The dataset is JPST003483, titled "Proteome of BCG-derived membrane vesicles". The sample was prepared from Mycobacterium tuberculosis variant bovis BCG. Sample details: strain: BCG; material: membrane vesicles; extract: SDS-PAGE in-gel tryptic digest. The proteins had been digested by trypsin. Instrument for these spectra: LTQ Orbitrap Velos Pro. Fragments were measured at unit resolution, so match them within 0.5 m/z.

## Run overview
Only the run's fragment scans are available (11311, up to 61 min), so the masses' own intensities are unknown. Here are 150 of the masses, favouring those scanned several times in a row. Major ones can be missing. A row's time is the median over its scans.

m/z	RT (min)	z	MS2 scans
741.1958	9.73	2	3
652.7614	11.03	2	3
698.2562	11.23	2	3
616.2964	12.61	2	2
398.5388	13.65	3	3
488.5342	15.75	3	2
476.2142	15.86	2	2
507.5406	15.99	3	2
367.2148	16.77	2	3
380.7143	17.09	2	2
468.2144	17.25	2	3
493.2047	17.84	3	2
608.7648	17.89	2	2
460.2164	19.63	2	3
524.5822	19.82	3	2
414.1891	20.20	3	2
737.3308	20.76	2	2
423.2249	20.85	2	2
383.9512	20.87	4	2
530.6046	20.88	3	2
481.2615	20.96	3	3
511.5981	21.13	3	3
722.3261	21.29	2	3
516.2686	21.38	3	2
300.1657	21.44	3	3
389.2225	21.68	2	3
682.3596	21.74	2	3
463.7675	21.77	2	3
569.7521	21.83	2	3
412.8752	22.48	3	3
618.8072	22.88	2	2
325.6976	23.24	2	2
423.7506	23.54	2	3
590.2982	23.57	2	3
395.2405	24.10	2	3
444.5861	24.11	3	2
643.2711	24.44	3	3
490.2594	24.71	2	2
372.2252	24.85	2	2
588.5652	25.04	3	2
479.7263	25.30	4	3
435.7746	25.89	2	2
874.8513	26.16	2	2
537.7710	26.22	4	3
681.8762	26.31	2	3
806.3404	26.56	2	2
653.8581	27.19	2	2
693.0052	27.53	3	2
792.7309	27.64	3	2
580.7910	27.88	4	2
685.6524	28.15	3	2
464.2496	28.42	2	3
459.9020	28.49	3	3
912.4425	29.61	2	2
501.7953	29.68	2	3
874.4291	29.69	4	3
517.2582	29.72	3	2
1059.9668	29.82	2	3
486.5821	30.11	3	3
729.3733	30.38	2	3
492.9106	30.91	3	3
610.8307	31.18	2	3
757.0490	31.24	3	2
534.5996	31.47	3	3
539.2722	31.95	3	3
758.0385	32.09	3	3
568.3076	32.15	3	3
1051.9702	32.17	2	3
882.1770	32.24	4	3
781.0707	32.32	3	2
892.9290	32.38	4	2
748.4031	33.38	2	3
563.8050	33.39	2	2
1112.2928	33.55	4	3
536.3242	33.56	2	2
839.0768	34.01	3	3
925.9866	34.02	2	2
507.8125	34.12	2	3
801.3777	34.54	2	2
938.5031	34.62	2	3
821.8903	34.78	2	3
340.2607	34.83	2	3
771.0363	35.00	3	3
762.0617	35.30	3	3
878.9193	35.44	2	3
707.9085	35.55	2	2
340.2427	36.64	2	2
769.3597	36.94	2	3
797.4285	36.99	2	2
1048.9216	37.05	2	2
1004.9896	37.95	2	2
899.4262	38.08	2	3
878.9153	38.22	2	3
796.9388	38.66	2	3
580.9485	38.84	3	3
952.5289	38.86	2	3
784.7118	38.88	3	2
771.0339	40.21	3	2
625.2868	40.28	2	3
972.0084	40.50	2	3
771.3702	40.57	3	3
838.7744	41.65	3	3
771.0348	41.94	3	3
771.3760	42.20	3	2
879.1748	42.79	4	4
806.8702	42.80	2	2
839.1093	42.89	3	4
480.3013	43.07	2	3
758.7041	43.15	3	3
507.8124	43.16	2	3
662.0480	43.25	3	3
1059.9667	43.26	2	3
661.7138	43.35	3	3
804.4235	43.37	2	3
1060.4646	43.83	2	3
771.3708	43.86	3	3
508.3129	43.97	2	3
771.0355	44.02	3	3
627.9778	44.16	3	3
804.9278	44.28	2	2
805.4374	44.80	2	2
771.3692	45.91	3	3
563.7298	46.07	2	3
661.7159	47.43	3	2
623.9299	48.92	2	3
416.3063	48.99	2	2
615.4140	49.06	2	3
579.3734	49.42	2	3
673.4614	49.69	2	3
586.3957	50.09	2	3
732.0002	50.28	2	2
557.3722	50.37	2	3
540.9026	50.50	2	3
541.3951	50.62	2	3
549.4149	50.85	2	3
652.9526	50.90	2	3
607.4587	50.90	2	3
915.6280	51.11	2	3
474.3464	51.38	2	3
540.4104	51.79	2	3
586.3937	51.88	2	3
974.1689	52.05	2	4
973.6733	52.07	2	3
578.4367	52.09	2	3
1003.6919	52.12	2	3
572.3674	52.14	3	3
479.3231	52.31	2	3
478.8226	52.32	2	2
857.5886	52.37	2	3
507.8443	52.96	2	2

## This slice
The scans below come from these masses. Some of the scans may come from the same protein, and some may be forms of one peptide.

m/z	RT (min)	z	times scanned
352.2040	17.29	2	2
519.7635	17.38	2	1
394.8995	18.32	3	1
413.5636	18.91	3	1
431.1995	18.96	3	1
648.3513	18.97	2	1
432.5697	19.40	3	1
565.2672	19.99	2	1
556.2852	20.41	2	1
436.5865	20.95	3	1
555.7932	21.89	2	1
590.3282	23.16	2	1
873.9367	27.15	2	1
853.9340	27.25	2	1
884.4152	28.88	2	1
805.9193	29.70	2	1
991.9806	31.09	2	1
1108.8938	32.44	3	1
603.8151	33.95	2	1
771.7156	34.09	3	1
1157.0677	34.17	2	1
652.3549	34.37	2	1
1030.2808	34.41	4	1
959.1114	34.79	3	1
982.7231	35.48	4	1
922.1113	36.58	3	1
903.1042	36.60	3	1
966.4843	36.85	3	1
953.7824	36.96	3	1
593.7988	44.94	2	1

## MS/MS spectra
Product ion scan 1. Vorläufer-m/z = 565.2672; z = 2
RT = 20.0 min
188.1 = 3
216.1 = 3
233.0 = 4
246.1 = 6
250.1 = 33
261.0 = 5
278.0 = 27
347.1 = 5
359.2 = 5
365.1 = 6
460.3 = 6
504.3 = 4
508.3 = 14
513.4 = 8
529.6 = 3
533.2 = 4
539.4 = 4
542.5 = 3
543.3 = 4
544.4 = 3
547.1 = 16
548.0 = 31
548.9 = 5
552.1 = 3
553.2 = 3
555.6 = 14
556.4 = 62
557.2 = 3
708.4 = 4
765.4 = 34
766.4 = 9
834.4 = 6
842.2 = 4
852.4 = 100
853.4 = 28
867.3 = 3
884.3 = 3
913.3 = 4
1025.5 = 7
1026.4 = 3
Peaks accounted for:
246.1  y2
250.1  a2
261.0  b2-NH3
278.0  b2
347.1  b3-H2O
359.2  y3
365.1  b3
460.3  y4
508.3  y9++
543.3  y5-H2O
552.1  b5-NH3
556.4  parent-H2O++
708.4  y6
765.4  y7
766.4  y7 isotope
834.4  y8-H2O
852.4  y8
853.4  y8 isotope
867.3  b8-NH3
884.3  b8
Peptide call: NYSGM(+15.99)TTIAR (99%)
From: Ribonuclease Z (rnz, A0A2I7WDN2)

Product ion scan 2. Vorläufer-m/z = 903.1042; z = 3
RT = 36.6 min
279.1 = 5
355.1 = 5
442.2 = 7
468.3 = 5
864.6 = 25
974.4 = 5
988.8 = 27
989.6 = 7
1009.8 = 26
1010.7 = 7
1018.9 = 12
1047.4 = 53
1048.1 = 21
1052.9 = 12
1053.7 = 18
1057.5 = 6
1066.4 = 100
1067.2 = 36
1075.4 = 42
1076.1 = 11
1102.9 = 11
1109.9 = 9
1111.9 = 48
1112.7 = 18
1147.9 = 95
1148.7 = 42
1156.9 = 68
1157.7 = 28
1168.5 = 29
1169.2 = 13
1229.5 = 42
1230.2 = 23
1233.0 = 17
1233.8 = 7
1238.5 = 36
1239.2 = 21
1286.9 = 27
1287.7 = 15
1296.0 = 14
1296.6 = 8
Peaks accounted for:
355.1  b3-H2O
468.3  b4-H2O
1018.9  b17++
1047.4  y17++
1075.4  b18++
1111.9  y18++
1156.9  b19++
1168.5  y19++
1233.0  y20++
1238.5  b20++
1296.0  b21++
Peptide call: ENEIEPVNIRPHPYEFALYYDV (90%)
From: Glutamine synthetase (glnA1, P9WN39)

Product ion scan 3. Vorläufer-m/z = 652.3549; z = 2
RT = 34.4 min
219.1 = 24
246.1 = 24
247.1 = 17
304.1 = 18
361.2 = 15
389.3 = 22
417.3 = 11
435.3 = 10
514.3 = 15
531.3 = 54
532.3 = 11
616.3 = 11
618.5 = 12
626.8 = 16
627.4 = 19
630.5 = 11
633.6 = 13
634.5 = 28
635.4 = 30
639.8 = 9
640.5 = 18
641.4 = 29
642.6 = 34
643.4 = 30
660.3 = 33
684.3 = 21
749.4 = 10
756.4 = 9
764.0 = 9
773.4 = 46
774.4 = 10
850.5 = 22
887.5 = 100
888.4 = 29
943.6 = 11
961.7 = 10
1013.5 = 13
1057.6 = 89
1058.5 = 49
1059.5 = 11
Peaks accounted for:
219.1  b2
417.3  y3-H2O
435.3  y3 or b4-H2O
616.3  y10++
641.4  b6
642.6  parent-H2O++
749.4  y6
850.5  y7
1013.5  y8
Peptide call: AFAYTSNIFIR via the M+1 peak (90%)
From: Ribonuclease Z (rnz, A0A2I7WDN2)

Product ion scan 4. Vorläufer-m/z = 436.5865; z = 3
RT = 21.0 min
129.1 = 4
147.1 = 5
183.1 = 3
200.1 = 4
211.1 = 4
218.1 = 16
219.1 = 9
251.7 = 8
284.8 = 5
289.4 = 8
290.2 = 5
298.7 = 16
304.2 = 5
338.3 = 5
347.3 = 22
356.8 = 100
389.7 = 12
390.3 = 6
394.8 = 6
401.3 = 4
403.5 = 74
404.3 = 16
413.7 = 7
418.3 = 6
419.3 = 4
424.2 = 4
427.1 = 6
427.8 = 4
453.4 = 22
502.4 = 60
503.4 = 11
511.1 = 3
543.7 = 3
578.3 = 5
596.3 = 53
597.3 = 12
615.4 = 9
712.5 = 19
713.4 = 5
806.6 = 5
Peaks accounted for:
251.7  y4++
298.7  b6++
304.2  y2
338.3  b7-H2O++
347.3  b7++
356.8  y6++
394.8  b8-H2O++
403.5  b8++
453.4  b9++
502.4  y4
503.4  y4 isotope
578.3  b6-H2O
596.3  b6
597.3  b6 isotope
615.4  y5
712.5  y6
713.4  y6 isotope
806.6  b8
Peptide call: KSHGSVPIVVER (90%)
From: Zinc metalloprotease Rip1 (rip1, P9WHS3)

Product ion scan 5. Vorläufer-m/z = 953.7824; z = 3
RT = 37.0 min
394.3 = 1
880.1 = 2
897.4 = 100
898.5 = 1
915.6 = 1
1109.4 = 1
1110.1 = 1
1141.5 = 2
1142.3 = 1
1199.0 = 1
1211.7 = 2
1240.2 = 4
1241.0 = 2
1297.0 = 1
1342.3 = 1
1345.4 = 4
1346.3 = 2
Peaks accounted for:
897.4  y24+++
1240.2  y22++
1345.4  y24++
Peptide call: AVPLGGFC(+57.02)DIAGMTPVEELDPDERDR (90%)
From: Zinc metalloprotease Rip1 (rip1, P9WHS3)

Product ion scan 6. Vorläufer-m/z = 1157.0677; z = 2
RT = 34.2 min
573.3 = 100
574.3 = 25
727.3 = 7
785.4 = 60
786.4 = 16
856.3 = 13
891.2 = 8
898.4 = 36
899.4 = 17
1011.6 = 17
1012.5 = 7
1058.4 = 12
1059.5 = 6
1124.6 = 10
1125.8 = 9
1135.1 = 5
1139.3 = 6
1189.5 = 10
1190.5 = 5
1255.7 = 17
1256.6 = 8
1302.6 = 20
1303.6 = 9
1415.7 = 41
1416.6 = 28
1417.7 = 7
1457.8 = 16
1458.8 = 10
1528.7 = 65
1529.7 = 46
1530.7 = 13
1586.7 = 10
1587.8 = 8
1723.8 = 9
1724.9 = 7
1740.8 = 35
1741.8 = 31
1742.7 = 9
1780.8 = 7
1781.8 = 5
Peaks accounted for:
785.4  b8
786.4  y7
898.4  b9
899.4  b9 isotope
1012.5  b10
1124.6  y10-NH3
1415.7  y12
1416.6  y12 isotope
1528.7  y13
1529.7  y13 isotope
Peptide call: (+42.01)-M(+15.99)VAAAGEPLNC(+57.02)QRANPEVTVK (60%)
From: MprF-like domain protein Rv1619 (LysX2, O06136), if the peptide is right

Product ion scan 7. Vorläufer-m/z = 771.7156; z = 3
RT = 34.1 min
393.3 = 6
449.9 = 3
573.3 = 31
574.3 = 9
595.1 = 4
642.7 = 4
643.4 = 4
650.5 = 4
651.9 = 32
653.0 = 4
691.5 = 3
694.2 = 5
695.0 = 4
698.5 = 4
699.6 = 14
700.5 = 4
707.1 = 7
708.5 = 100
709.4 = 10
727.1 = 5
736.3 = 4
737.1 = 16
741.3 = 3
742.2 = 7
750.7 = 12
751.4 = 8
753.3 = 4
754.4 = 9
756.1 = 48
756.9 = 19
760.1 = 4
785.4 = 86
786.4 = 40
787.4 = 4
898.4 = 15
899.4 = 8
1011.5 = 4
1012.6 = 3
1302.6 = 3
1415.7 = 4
Peaks accounted for:
699.6  y12-H2O++
708.5  y12++
785.4  b8
898.4  b9
899.4  b9 isotope
1415.7  y12
Peptide call: (+42.01)-M(+15.99)VAAAGEPLNC(+57.02)QRANPEVTVK (60%)
From: MprF-like domain protein Rv1619 (LysX2, O06136), if the peptide is right

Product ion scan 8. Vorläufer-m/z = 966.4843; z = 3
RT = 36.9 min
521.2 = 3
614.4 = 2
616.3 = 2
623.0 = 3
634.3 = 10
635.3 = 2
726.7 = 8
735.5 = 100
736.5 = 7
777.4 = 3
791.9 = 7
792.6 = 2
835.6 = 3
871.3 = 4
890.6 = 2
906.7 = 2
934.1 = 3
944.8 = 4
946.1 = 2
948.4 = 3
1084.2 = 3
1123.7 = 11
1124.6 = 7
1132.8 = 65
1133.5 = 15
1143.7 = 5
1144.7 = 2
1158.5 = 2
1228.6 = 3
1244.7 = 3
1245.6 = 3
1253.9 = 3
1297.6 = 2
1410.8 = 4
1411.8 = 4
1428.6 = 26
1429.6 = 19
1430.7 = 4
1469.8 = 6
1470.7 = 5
Peaks accounted for:
521.2  b4
616.3  b5-H2O
623.0  y11++
634.3  b5
635.3  b5 isotope
726.7  y13-H2O++
735.5  y13++
791.9  y14++
835.6  y15++
1084.2  y20++
1123.7  y21-H2O++
1132.8  y21++
1143.7  y10
1144.7  y10 isotope
1228.6  b11
1244.7  y11
1245.6  y11 isotope
1253.9  y23++
1297.6  b12-H2O
1428.6  b13
1429.6  b13 isotope
1469.8  y13
1470.7  y13 isotope
Peptide call: DLYELPPEEAASIPQTPTQLSDVIDR (90%)
From: Glutamine synthetase (glnA1, P9WN39)

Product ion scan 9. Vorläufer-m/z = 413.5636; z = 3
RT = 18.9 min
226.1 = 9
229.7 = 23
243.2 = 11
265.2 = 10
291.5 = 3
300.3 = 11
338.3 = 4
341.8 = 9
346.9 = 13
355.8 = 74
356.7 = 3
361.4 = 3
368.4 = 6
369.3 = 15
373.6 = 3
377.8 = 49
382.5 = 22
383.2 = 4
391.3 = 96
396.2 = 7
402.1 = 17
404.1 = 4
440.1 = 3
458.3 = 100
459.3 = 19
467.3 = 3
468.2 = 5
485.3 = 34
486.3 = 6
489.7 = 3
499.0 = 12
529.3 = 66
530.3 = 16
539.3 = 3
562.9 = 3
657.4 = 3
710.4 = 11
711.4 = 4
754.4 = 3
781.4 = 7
Peaks accounted for:
226.1  b2-NH3
229.7  y4++
243.2  b2
265.2  y5++
346.9  b6-H2O++
355.8  b6++
361.4  y3
377.8  y7++
382.5  b7-H2O++
391.3  b7++
458.3  y4
459.3  y4 isotope
467.3  b4-H2O
468.2  b4-NH3
485.3  b4
486.3  b4 isotope
499.0  y9++
529.3  y5
530.3  y5 isotope
562.9  y10++
657.4  y6
710.4  b6
711.4  b6 isotope
754.4  y7
781.4  b7
Peptide call: NKIEPQAPVDK (99%)
From: Glutamine synthetase (glnA1, P9WN39)

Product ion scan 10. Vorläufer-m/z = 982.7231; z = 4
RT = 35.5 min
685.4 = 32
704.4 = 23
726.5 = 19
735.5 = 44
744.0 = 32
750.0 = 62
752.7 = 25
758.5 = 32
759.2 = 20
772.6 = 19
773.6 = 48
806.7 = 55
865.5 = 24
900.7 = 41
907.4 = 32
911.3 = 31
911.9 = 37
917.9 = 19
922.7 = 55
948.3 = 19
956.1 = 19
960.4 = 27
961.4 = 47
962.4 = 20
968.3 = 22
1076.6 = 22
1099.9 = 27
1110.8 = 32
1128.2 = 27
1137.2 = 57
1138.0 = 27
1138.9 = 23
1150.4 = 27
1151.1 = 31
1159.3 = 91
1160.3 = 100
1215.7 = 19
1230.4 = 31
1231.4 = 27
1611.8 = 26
Peaks accounted for:
685.4  b12++
704.4  y6
735.5  b7
750.0  b13++
806.7  b14++
960.4  b9-H2O
968.3  b17++
1076.6  b10-NH3
1110.8  y20++
1159.3  y21++
1215.7  y22++
1230.4  b22++
1611.8  b14
Peptide call: IEPQAPVDKDLYELPPEEAASIPQTPTQLSDVIDR plus an iron(III) ion in place of three protons (+52.911 Da), site not determined (40%)
From: Glutamine synthetase (glnA1, P9WN39), if the peptide is right

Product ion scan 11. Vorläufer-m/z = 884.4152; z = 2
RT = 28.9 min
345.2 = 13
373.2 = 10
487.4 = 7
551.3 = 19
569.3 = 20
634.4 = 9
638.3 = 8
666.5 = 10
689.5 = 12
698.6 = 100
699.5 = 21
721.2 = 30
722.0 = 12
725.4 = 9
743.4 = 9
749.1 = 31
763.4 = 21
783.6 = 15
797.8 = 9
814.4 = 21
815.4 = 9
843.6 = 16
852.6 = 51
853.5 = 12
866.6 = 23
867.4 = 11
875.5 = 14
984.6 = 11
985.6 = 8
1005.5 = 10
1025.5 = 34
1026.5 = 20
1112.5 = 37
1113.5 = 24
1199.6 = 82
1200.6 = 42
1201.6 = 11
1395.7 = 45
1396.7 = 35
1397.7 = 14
Peaks accounted for:
345.2  y3
373.2  b4
487.4  y5
551.3  b6-H2O
569.3  b6
634.4  y6
638.3  b7-H2O
689.5  y13-H2O++
698.6  y13++
725.4  b8-H2O
743.4  b8
749.1  y14++
763.4  y7
875.5  parent-H2O++
1005.5  b10
1025.5  y9
1026.5  y9 isotope
1112.5  y10
1113.5  y10 isotope
1199.6  y11
1200.6  y11 isotope
1395.7  y13
1396.7  y13 isotope
Peptide call: VGDTPVSSFDEM(+15.99)AAAVR (99%)
From: Zinc metalloprotease Rip1 (rip1, P9WHS3)

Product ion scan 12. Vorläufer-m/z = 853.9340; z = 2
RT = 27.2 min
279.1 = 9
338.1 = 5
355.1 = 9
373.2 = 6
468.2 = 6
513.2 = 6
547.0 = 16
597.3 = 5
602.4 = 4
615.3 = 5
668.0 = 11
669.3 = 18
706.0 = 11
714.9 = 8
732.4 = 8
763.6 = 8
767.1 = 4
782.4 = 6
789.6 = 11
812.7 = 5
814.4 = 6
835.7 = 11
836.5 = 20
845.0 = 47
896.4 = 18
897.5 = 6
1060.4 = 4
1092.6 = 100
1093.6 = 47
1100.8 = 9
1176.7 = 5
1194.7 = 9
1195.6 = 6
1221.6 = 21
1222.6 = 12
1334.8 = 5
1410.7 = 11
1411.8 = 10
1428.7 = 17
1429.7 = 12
Relative to scan 2, the neutral mass is about 1000.44 Da lighter. Moved by the same mass, divided by the ion's charge: that scan's y17++ to 547.0 (y9++ here), y19++ to 668.0 (y11++ here), y20++ to 732.4 (y12++ here).
Peaks accounted for:
279.1  y2
355.1  b3-H2O
373.2  b3
468.2  b4-H2O
513.2  y4
547.0  y9++
597.3  b5-H2O
602.4  y10-H2O++
615.3  b5
668.0  y11++
669.3  y5
706.0  b12-H2O++
714.9  b12++
732.4  y12++
763.6  b13++
782.4  y6
789.6  y13++
845.0  parent-H2O++
896.4  y7
897.5  y7 isotope
1092.6  y9
1093.6  y9 isotope
1176.7  b10-H2O
1194.7  b10
1195.6  b10 isotope
1221.6  y10
1222.6  y10 isotope
1334.8  y11
1410.7  b12-H2O
1411.8  b12-H2O isotope
1428.7  b12
1429.7  b12 isotope
Peptide call: ENEIEPVNIRPHPY (99%)
From: Glutamine synthetase (glnA1, P9WN39)

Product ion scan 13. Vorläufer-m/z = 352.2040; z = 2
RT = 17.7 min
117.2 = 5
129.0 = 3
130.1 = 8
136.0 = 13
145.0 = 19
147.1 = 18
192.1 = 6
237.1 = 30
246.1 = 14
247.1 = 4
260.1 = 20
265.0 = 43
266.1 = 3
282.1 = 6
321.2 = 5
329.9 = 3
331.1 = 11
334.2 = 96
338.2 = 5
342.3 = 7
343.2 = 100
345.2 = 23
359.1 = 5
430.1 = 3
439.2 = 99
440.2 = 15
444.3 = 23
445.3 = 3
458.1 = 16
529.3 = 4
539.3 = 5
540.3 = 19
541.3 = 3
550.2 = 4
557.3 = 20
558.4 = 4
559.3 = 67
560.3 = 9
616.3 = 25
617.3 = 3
Peaks accounted for:
117.2  a2
129.0  y1-H2O
130.1  y1-NH3
145.0  b2
147.1  y1
246.1  y2
260.1  b3
331.1  a4
343.2  parent-H2O++
345.2  y3
359.1  b4
444.3  y4
445.3  y4 isotope
458.1  b5
529.3  a6
539.3  b6-H2O
557.3  b6
558.4  b6 isotope
559.3  y5
560.3  y5 isotope
616.3  y6
617.3  y6 isotope
Peptide call: SGDVVVK (99%)
From: Zinc metalloprotease Rip1 (rip1, P9WHS3)

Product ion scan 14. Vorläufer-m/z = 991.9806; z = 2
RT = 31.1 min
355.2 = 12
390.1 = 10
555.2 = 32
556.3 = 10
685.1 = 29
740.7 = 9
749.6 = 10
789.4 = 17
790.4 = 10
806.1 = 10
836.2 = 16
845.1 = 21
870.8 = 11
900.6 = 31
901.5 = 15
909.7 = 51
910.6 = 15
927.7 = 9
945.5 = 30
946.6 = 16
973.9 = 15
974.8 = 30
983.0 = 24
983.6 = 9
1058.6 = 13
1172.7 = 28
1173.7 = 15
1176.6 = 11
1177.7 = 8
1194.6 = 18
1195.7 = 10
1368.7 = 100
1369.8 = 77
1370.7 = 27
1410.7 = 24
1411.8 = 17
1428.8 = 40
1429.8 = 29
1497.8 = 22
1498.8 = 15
Compared with scan 12, the neutral mass is about 276.09 Da heavier. Shared peaks include scan 12's b10 and b12. Shifted by that mass: scan 12's y2 to 555.2 (y4 here), y4 to 789.4 (y6 here), y5 to 945.5 (y7 here), y6 to 1058.6 (y8 here), y7 to 1172.7 (y9 here).
Peaks accounted for:
355.2  b3-H2O
555.2  y4
556.3  y4 isotope
685.1  y11++
749.6  y12++
789.4  y6
790.4  y6 isotope
806.1  y13++
845.1  b14++
870.8  y14++
900.6  b15-H2O++
909.7  b15++
927.7  y15++
945.5  y7
946.6  y7 isotope
983.0  parent-H2O++
1058.6  y8
1172.7  y9
1173.7  y9 isotope
1176.6  b10-H2O
1177.7  b10-H2O isotope
1194.6  b10
1195.7  b10 isotope
1368.7  y11
1369.8  y11 isotope
1410.7  b12-H2O
1411.8  b12-H2O isotope
1428.8  b12
1429.8  b12 isotope
1497.8  y12
1498.8  y12 isotope
Peptide call: ENEIEPVNIRPHPYEF (99%)
From: Glutamine synthetase (glnA1, P9WN39)

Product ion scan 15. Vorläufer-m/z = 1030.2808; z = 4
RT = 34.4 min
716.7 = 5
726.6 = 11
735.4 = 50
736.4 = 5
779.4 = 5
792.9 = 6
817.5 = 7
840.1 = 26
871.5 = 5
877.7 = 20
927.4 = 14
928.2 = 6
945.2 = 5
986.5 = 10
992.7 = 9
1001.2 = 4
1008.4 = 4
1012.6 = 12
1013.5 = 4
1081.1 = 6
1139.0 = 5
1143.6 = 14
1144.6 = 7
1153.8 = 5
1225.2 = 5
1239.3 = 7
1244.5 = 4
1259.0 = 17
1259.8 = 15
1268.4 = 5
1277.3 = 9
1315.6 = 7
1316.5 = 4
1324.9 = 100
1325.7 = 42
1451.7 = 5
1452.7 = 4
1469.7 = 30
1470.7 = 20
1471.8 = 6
Peaks accounted for:
735.4  y13++
817.5  y7
840.1  b23-H2O+++ or b23-NH3+++
927.4  b16++ or y8-H2O
986.5  b27-H2O+++ or b27-NH3+++
1143.6  y10
1144.6  y10 isotope
1153.8  b20++
1259.0  b23-H2O++
1268.4  b23++
1324.9  b24++
1451.7  y13-H2O
1469.7  y13
1470.7  y13 isotope
Peptide call: NKIEPQAPVDKDLYELPPEEAASIPQTPTQLSDVIDR via the M+1 peak (75%) or N(+0.98)KIEPQAPVDKDLYELPPEEAASIPQTPTQLSDVIDR (5%)
From: Glutamine synthetase (glnA1, P9WN39), if the peptide is right

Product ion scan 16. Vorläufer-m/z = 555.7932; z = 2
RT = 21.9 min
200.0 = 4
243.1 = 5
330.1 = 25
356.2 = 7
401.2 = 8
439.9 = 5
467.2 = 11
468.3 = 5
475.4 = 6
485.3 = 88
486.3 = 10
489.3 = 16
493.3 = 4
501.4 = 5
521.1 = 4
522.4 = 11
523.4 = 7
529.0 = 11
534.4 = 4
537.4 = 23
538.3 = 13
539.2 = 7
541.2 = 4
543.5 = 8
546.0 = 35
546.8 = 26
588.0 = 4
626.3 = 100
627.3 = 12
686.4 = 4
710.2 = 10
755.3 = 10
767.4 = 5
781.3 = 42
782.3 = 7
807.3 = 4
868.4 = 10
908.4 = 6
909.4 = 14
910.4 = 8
Compared with scan 9, this peptide measures about 128.10 Da lighter. Shared peaks include scan 9's b2, b4 and b7. Moved by the same mass: that scan's y4 to 330.1 (y3 here), y5 to 401.2 (y4 here), y7 to 626.3 (y6 here).
Peaks accounted for:
243.1  b2
330.1  y3
356.2  b3
401.2  y4
467.2  b4-H2O
485.3  b4
486.3  b4 isotope
489.3  b9++
626.3  y6
627.3  y6 isotope
755.3  y7
781.3  b7
782.3  b7 isotope
868.4  y8
Peptide call: NKIEPQAPVD (99%)
From: Glutamine synthetase (glnA1, P9WN39)

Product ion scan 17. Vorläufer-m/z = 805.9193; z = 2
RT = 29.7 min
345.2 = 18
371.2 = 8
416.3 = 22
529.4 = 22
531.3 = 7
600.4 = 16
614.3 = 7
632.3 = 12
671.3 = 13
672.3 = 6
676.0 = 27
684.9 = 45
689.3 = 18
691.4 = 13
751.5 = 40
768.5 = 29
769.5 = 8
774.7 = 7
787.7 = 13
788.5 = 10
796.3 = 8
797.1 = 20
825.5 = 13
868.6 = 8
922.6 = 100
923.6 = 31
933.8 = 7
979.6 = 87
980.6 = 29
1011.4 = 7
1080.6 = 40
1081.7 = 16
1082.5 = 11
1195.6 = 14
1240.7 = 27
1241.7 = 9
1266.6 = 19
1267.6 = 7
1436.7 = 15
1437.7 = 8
Peaks accounted for:
345.2  y3
371.2  b3
416.3  y4
529.4  y5
531.3  b4
600.4  y6
614.3  b5-H2O
632.3  b5
671.3  b6-H2O
676.0  y14-H2O++
684.9  y14++
689.3  b6
768.5  y8
797.1  parent-H2O++
825.5  y9 or b8-H2O
922.6  y10
923.6  y10 isotope
979.6  y11
980.6  y11 isotope
1011.4  b10
1080.6  y12
1081.7  y12 isotope
1082.5  b11
1195.6  b12
1240.7  y13
1241.7  y13 isotope
1266.6  b13
1267.6  b13 isotope
1436.7  b15
1437.7  b15 isotope
Peptide call: LEQC(+57.02)TGPGPAALAGIR (99%)
From: Zinc metalloprotease Rip1 (rip1, P9WHS3)

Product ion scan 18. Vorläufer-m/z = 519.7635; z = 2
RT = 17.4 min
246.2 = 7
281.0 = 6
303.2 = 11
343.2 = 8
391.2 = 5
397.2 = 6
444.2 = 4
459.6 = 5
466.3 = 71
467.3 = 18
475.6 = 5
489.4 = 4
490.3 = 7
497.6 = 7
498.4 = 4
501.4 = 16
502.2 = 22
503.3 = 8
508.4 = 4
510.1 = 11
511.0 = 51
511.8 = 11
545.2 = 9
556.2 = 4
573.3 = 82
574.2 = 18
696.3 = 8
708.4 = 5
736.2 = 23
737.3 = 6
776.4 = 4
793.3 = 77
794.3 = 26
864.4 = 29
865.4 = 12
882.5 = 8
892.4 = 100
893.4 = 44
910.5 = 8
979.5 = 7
Peaks accounted for:
246.2  y2
303.2  y3
343.2  b3
397.2  b7++
444.2  b4
466.3  y4
467.3  y4 isotope
511.0  parent-H2O++
545.2  a5
556.2  b5-NH3
573.3  b5
574.2  b5 isotope
696.3  y6
708.4  a6
736.2  b6
737.3  b6 isotope
776.4  b7-NH3
793.3  b7
794.3  b7 isotope
864.4  y8-H2O or a8
882.5  y8
892.4  b8
893.4  b8 isotope
Peptide call: RGETEYGVK (99%)
From: Zinc metalloprotease Rip1 (rip1, P9WHS3)

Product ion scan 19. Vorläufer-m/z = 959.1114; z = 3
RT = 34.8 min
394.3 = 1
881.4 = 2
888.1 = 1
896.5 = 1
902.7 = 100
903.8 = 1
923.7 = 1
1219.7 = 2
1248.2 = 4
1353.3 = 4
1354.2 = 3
Against scan 5, the neutral mass is about 15.99 Da heavier. Moved by the same mass, divided by the ion's charge: scan 5's y22++ to 1248.2, y24++ to 1353.3, y24+++ to 902.7.
Peaks accounted for:
902.7  y24+++
1248.2  y22++
1353.3  y24++
Peptide call: AVPLGGFC(+57.02)DIAGM(+15.99)TPVEELDPDERDR (90%)
From: Zinc metalloprotease Rip1 (rip1, P9WHS3)

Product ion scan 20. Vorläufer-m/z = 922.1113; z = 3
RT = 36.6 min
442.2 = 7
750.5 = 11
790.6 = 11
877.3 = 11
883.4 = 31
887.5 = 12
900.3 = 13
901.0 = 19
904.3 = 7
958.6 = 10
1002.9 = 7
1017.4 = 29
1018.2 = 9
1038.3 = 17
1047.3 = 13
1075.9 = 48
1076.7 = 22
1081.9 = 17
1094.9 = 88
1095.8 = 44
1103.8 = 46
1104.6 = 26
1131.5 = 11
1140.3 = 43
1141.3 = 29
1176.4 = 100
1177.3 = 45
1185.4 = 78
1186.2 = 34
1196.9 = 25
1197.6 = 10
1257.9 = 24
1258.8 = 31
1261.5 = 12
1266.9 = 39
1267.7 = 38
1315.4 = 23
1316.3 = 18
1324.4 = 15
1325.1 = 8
Compared with scan 2, this peptide measures about 57.02 Da heavier. Moved by the same mass, divided by the ion's charge: that scan's b17++ to 1047.3, b18++ to 1103.8, b19++ to 1185.4, b20++ to 1266.9, b21++ to 1324.4.
Peaks accounted for:
790.6  b19+++
883.4  b21+++
1038.3  b9 or b17-H2O++
1047.3  b17++
1075.9  y17++
1103.8  b18++
1140.3  y18++
1185.4  b19++
1196.9  y19++
1261.5  y20++ or y10-H2O
1266.9  b20++
1315.4  b21-H2O++
1324.4  b21++
Peptide call: ENEIEPVNIRPH(+57.02)PYEFALYYDV (55%) or ENEIEPVNIRPHPYE(+57.02)FALYYDV (15%)
From: Glutamine synthetase (glnA1, P9WN39), if the peptide is right

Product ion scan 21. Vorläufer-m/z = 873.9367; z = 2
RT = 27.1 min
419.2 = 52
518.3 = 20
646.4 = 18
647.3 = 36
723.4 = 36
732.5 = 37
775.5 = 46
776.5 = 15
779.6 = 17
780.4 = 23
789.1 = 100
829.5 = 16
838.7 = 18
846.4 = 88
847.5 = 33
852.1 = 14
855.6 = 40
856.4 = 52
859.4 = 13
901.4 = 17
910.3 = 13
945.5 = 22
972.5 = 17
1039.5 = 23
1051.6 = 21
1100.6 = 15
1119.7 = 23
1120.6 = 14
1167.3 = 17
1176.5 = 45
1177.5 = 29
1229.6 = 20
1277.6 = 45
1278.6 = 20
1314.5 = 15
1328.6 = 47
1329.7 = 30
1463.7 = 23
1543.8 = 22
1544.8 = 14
Peaks accounted for:
419.2  y4
518.3  y5
647.3  y6
732.5  y14++
775.5  y7
776.5  y7 isotope
789.1  y15++
829.5  y16-H2O++ or y8-NH3
838.7  y16++
846.4  y8
847.5  y8 isotope
901.4  b9
945.5  y9
972.5  b10
1100.6  b11
1119.7  y10
1120.6  y10 isotope
1176.5  y11
1177.5  y11 isotope
1229.6  b12
1277.6  y12
1278.6  y12 isotope
1328.6  b13
1329.7  b13 isotope
1463.7  y14
1543.8  b15
1544.8  b15 isotope
Peptide call: AVIGETGC(+71.04)VAQEVSQGK (90%)
From: Zinc metalloprotease Rip1 (rip1, P9WHS3)

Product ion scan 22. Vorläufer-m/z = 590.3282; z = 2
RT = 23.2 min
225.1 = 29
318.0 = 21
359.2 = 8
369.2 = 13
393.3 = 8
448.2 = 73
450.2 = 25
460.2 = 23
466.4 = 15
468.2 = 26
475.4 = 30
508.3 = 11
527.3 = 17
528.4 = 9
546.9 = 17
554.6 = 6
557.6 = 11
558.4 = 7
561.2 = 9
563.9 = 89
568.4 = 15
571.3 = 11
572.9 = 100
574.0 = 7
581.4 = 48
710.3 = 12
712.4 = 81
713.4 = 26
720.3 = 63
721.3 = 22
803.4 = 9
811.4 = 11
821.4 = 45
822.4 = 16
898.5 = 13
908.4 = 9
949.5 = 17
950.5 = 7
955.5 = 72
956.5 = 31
Peaks accounted for:
225.1  b2
369.2  b4
450.2  b5-H2O
468.2  b5
546.9  y10++
581.4  parent-H2O++
712.4  y6
713.4  y6 isotope
811.4  y7
898.5  y8
955.5  y9
956.5  y9 isotope
Peptide call: SHGSVPIVVER (99%)
From: Zinc metalloprotease Rip1 (rip1, P9WHS3)

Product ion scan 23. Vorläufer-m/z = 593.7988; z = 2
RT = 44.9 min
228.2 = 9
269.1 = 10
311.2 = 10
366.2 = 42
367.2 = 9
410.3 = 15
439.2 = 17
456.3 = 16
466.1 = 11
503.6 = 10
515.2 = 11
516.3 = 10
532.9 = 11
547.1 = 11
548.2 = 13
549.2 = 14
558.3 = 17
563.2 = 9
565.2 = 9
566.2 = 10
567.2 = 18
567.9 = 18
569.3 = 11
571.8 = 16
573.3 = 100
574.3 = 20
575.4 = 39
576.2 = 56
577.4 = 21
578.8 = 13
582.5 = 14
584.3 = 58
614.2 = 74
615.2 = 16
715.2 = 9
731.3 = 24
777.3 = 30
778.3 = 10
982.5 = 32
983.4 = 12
Peaks accounted for:
311.2  b2
410.3  b3
439.2  a4
573.3  y5
574.3  y5 isotope
614.2  b5
615.2  b5 isotope
777.3  y7
778.3  y7 isotope
982.5  b9
983.4  b9 isotope
Peptide call: YFVGFGPTLW (98%)
From: Zinc metalloprotease Rip1 (rip1, P9WHS3)

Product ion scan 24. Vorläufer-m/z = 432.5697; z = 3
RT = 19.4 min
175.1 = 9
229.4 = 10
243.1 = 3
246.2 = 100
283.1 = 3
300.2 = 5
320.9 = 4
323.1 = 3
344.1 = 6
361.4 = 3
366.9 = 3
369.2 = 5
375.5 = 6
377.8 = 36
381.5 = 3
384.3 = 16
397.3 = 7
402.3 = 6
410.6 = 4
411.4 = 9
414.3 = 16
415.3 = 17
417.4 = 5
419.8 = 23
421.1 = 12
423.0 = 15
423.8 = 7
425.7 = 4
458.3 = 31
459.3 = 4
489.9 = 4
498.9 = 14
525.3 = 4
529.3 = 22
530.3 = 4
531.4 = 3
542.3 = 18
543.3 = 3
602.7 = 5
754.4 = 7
Peaks accounted for:
283.1  b2-NH3
300.2  b2
377.8  y7++
384.3  b6++
419.8  b7++
458.3  y4
498.9  y9++
525.3  b4-NH3
529.3  y5
530.3  y5 isotope
542.3  b4
543.3  b4 isotope
754.4  y7
Peptide call: (+57.02)-NKIEPQAPVDK (45%) or NK(+57.02)IEPQAPVDK (25%)
From: Glutamine synthetase (glnA1, P9WN39), if the peptide is right

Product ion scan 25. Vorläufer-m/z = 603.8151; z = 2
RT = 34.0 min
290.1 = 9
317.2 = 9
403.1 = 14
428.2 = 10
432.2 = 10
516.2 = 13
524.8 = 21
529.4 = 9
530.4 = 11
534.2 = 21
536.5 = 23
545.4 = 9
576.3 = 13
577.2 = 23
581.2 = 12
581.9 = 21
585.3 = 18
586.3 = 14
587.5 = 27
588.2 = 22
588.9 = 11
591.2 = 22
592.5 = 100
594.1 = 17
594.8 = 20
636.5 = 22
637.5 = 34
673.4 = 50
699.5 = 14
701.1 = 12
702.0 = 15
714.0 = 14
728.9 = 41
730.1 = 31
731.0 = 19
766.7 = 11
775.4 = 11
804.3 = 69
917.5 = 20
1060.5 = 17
Peaks accounted for:
290.1  b3
317.2  y3
403.1  b4
432.2  y4
524.8  y10++
534.2  b5
545.4  y5
585.3  y6-NH3
594.8  parent-H2O++
673.4  y7
775.4  b8
804.3  y8
917.5  y9
1060.5  b11
Peptide call: SAMLMAGLDGIK (99%)
From: Glutamine synthetase (glnA1, P9WN39)

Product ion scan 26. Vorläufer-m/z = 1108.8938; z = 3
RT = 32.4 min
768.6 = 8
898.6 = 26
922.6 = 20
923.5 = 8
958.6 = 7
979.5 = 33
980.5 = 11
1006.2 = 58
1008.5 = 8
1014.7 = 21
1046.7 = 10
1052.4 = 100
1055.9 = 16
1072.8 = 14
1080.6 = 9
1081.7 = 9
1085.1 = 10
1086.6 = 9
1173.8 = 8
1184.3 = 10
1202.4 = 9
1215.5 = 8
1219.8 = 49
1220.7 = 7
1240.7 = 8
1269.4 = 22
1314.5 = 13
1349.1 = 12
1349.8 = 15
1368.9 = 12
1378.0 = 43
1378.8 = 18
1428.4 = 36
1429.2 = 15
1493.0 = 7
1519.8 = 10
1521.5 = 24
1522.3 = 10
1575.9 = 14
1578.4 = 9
Compared with scan 17, this peptide measures about 1713.84 Da heavier. The peaks in common include that scan's y8, y10, y11, y12 and y13.
Peaks accounted for:
768.6  y8
898.6  y18++
922.6  y10
923.5  y10 isotope
958.6  b10
979.5  y11
980.5  y11 isotope
1006.2  y20++
1014.7  y30+++
1052.4  y31+++
1055.9  y21++
1080.6  y12
1086.6  b11
1173.8  b22++
1184.3  y23++
1202.4  b23++
1215.5  b12
1219.8  y24++
1240.7  y13
1269.4  y25++
1314.5  b13
1349.1  y26++
1368.9  y14 or y27-H2O++
1378.0  y27++
1428.4  y28++
1493.0  y29++
1521.5  y30++
1575.9  b32++
Peptide call: AVIGETGC(+57.02)VAQEVSQGKLEQC(+57.02)TGPGPAALAGIR (99%)
From: Zinc metalloprotease Rip1 (rip1, P9WHS3)

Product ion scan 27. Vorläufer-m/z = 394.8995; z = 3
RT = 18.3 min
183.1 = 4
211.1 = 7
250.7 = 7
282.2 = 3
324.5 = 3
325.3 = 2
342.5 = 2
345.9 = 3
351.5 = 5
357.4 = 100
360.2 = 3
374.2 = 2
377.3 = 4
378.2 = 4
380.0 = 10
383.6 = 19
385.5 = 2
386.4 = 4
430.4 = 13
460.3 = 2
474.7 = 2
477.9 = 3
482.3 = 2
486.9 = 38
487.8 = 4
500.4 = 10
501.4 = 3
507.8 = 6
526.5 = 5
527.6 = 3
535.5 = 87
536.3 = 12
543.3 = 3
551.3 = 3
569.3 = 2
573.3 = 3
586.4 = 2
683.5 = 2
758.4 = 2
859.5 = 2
Peaks accounted for:
183.1  a2
211.1  b2
250.7  y4++
357.4  y10+++
380.0  y7++
430.4  y8++
486.9  y9++
500.4  y4
501.4  y4 isotope
535.5  y10++
569.3  b6
758.4  y7
859.5  y8
Peptide call: IPITGSNPK(+57.02)AK (65%) or IPITGSNPKAK(+57.02) (5%)
From: Glutamine synthetase (glnA1, P9WN39), if the peptide is right

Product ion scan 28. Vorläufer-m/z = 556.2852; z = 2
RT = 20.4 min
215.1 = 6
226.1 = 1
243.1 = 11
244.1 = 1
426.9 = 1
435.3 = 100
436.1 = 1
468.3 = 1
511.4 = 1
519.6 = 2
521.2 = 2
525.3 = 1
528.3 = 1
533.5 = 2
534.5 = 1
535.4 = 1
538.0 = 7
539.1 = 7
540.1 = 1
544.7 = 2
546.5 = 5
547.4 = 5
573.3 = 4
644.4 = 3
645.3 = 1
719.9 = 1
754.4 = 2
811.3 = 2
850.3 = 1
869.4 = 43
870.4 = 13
Peaks accounted for:
215.1  a2
243.1  b2
435.3  y8++
521.2  b5-H2O
547.4  parent-H2O++
573.3  y5
644.4  y6
645.3  y6 isotope
869.4  y8
870.4  y8 isotope
Peptide call: IEPQAPVDKD (85%)
From: Glutamine synthetase (glnA1, P9WN39)

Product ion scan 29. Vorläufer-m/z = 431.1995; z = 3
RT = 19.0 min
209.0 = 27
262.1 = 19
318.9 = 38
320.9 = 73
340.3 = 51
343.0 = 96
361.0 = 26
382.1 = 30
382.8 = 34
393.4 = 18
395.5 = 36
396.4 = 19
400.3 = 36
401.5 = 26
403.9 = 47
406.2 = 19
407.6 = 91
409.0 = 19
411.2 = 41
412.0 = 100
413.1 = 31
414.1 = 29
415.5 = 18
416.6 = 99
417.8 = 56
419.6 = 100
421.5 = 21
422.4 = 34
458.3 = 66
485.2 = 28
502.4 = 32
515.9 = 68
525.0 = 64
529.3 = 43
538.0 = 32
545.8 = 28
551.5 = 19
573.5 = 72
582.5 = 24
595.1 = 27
Peaks accounted for: no assignments
Peptide call: not identified

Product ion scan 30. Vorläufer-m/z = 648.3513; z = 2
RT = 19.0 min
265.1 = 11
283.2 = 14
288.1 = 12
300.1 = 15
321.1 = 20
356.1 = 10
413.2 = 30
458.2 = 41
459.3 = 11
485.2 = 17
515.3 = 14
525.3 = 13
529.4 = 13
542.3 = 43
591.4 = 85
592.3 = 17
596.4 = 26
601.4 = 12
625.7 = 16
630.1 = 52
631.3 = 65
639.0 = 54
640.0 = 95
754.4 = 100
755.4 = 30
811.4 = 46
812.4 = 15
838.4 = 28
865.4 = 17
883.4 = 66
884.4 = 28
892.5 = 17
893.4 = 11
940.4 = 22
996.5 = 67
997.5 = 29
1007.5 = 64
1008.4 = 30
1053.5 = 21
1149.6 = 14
Peaks accounted for:
265.1  y5++
283.2  b2-NH3
300.1  b2
413.2  b3
458.2  y4
459.3  y4 isotope
525.3  b4-NH3
529.4  y5
542.3  b4
591.4  y10++
639.0  parent-H2O++
754.4  y7
755.4  y7 isotope
838.4  b7
865.4  y8-H2O
883.4  y8
884.4  y8 isotope
996.5  y9
997.5  y9 isotope
1149.6  b10
Peptide call: NK(+57.02)IEPQAPVDK (45%) or (+57.02)-NKIEPQAPVDK (30%)
From: Glutamine synthetase (glnA1, P9WN39), if the peptide is right

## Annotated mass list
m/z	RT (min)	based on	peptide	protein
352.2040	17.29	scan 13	SGDVVVK	rip1
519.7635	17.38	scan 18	RGETEYGVK	rip1
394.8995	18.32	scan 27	IPITGSNPK(+57.02)AK (uncertain)	glnA1, if the peptide is right
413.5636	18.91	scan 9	NKIEPQAPVDK	glnA1
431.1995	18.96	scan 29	unassigned	-
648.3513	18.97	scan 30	NK(+57.02)IEPQAPVDK (only a guess)	glnA1, if the peptide is right
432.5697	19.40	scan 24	(+57.02)-NKIEPQAPVDK (only a guess)	glnA1, if the peptide is right
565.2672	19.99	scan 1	NYSGM(+15.99)TTIAR	rnz
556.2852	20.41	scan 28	IEPQAPVDKD	glnA1
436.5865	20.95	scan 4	KSHGSVPIVVER	rip1
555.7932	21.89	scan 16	NKIEPQAPVD	glnA1
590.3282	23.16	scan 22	SHGSVPIVVER	rip1
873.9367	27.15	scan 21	AVIGETGC(+71.04)VAQEVSQGK	rip1
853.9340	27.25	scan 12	ENEIEPVNIRPHPY	glnA1
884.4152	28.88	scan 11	VGDTPVSSFDEM(+15.99)AAAVR	rip1
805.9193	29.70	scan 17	LEQC(+57.02)TGPGPAALAGIR	rip1
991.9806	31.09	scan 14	ENEIEPVNIRPHPYEF	glnA1
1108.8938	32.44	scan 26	AVIGETGC(+57.02)VAQEVSQGKLEQC(+57.02)TGPGPAALAGIR	rip1
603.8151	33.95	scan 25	SAMLMAGLDGIK	glnA1
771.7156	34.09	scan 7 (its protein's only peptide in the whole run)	(+42.01)-M(+15.99)VAAAGEPLNC(+57.02)QRANPEVTVK (uncertain)	LysX2, if the peptide is right (rests on one peptide)
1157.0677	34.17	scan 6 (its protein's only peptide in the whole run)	(+42.01)-M(+15.99)VAAAGEPLNC(+57.02)QRANPEVTVK (uncertain)	LysX2, if the peptide is right (rests on one peptide)
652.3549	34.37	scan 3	AFAYTSNIFIR via the M+1 peak	rnz
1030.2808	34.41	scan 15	NKIEPQAPVDKDLYELPPEEAASIPQTPTQLSDVIDR via the M+1 peak (uncertain)	glnA1, if the peptide is right
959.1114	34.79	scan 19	AVPLGGFC(+57.02)DIAGM(+15.99)TPVEELDPDERDR	rip1
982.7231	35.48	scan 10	IEPQAPVDKDLYELPPEEAASIPQTPTQLSDVIDR with an iron(III) ion in place of three protons (+52.911 Da) (unlocalised) (only a guess)	glnA1, if the peptide is right
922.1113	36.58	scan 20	ENEIEPVNIRPH(+57.02)PYEFALYYDV (uncertain)	glnA1, if the peptide is right
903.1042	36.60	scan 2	ENEIEPVNIRPHPYEFALYYDV	glnA1
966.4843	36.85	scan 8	DLYELPPEEAASIPQTPTQLSDVIDR	glnA1
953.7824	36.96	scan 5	AVPLGGFC(+57.02)DIAGMTPVEELDPDERDR	rip1
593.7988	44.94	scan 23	YFVGFGPTLW	rip1

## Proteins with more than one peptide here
- Scans 1 and 3: 2 peptides of Ribonuclease Z (rnz, A0A2I7WDN2). These scans cover residues 190-200 and 359-368 of its 375 residues.
- Scans 2, 8, 9, 12, 14, 16, 25 and 28: 8 peptides of Glutamine synthetase (glnA1, P9WN39). These scans cover residues 381-429 and 457-478 of its 478 residues. Scans 10, 15, 20, 24, 27 and 30 may belong here too.
- Scans 4, 5, 11, 13, 17, 18, 19, 21, 22, 23 and 26: 10 peptides of Zinc metalloprotease Rip1 (rip1, P9WHS3). These scans cover residues 39-48, 52-86 and 133-201 of its 404 residues.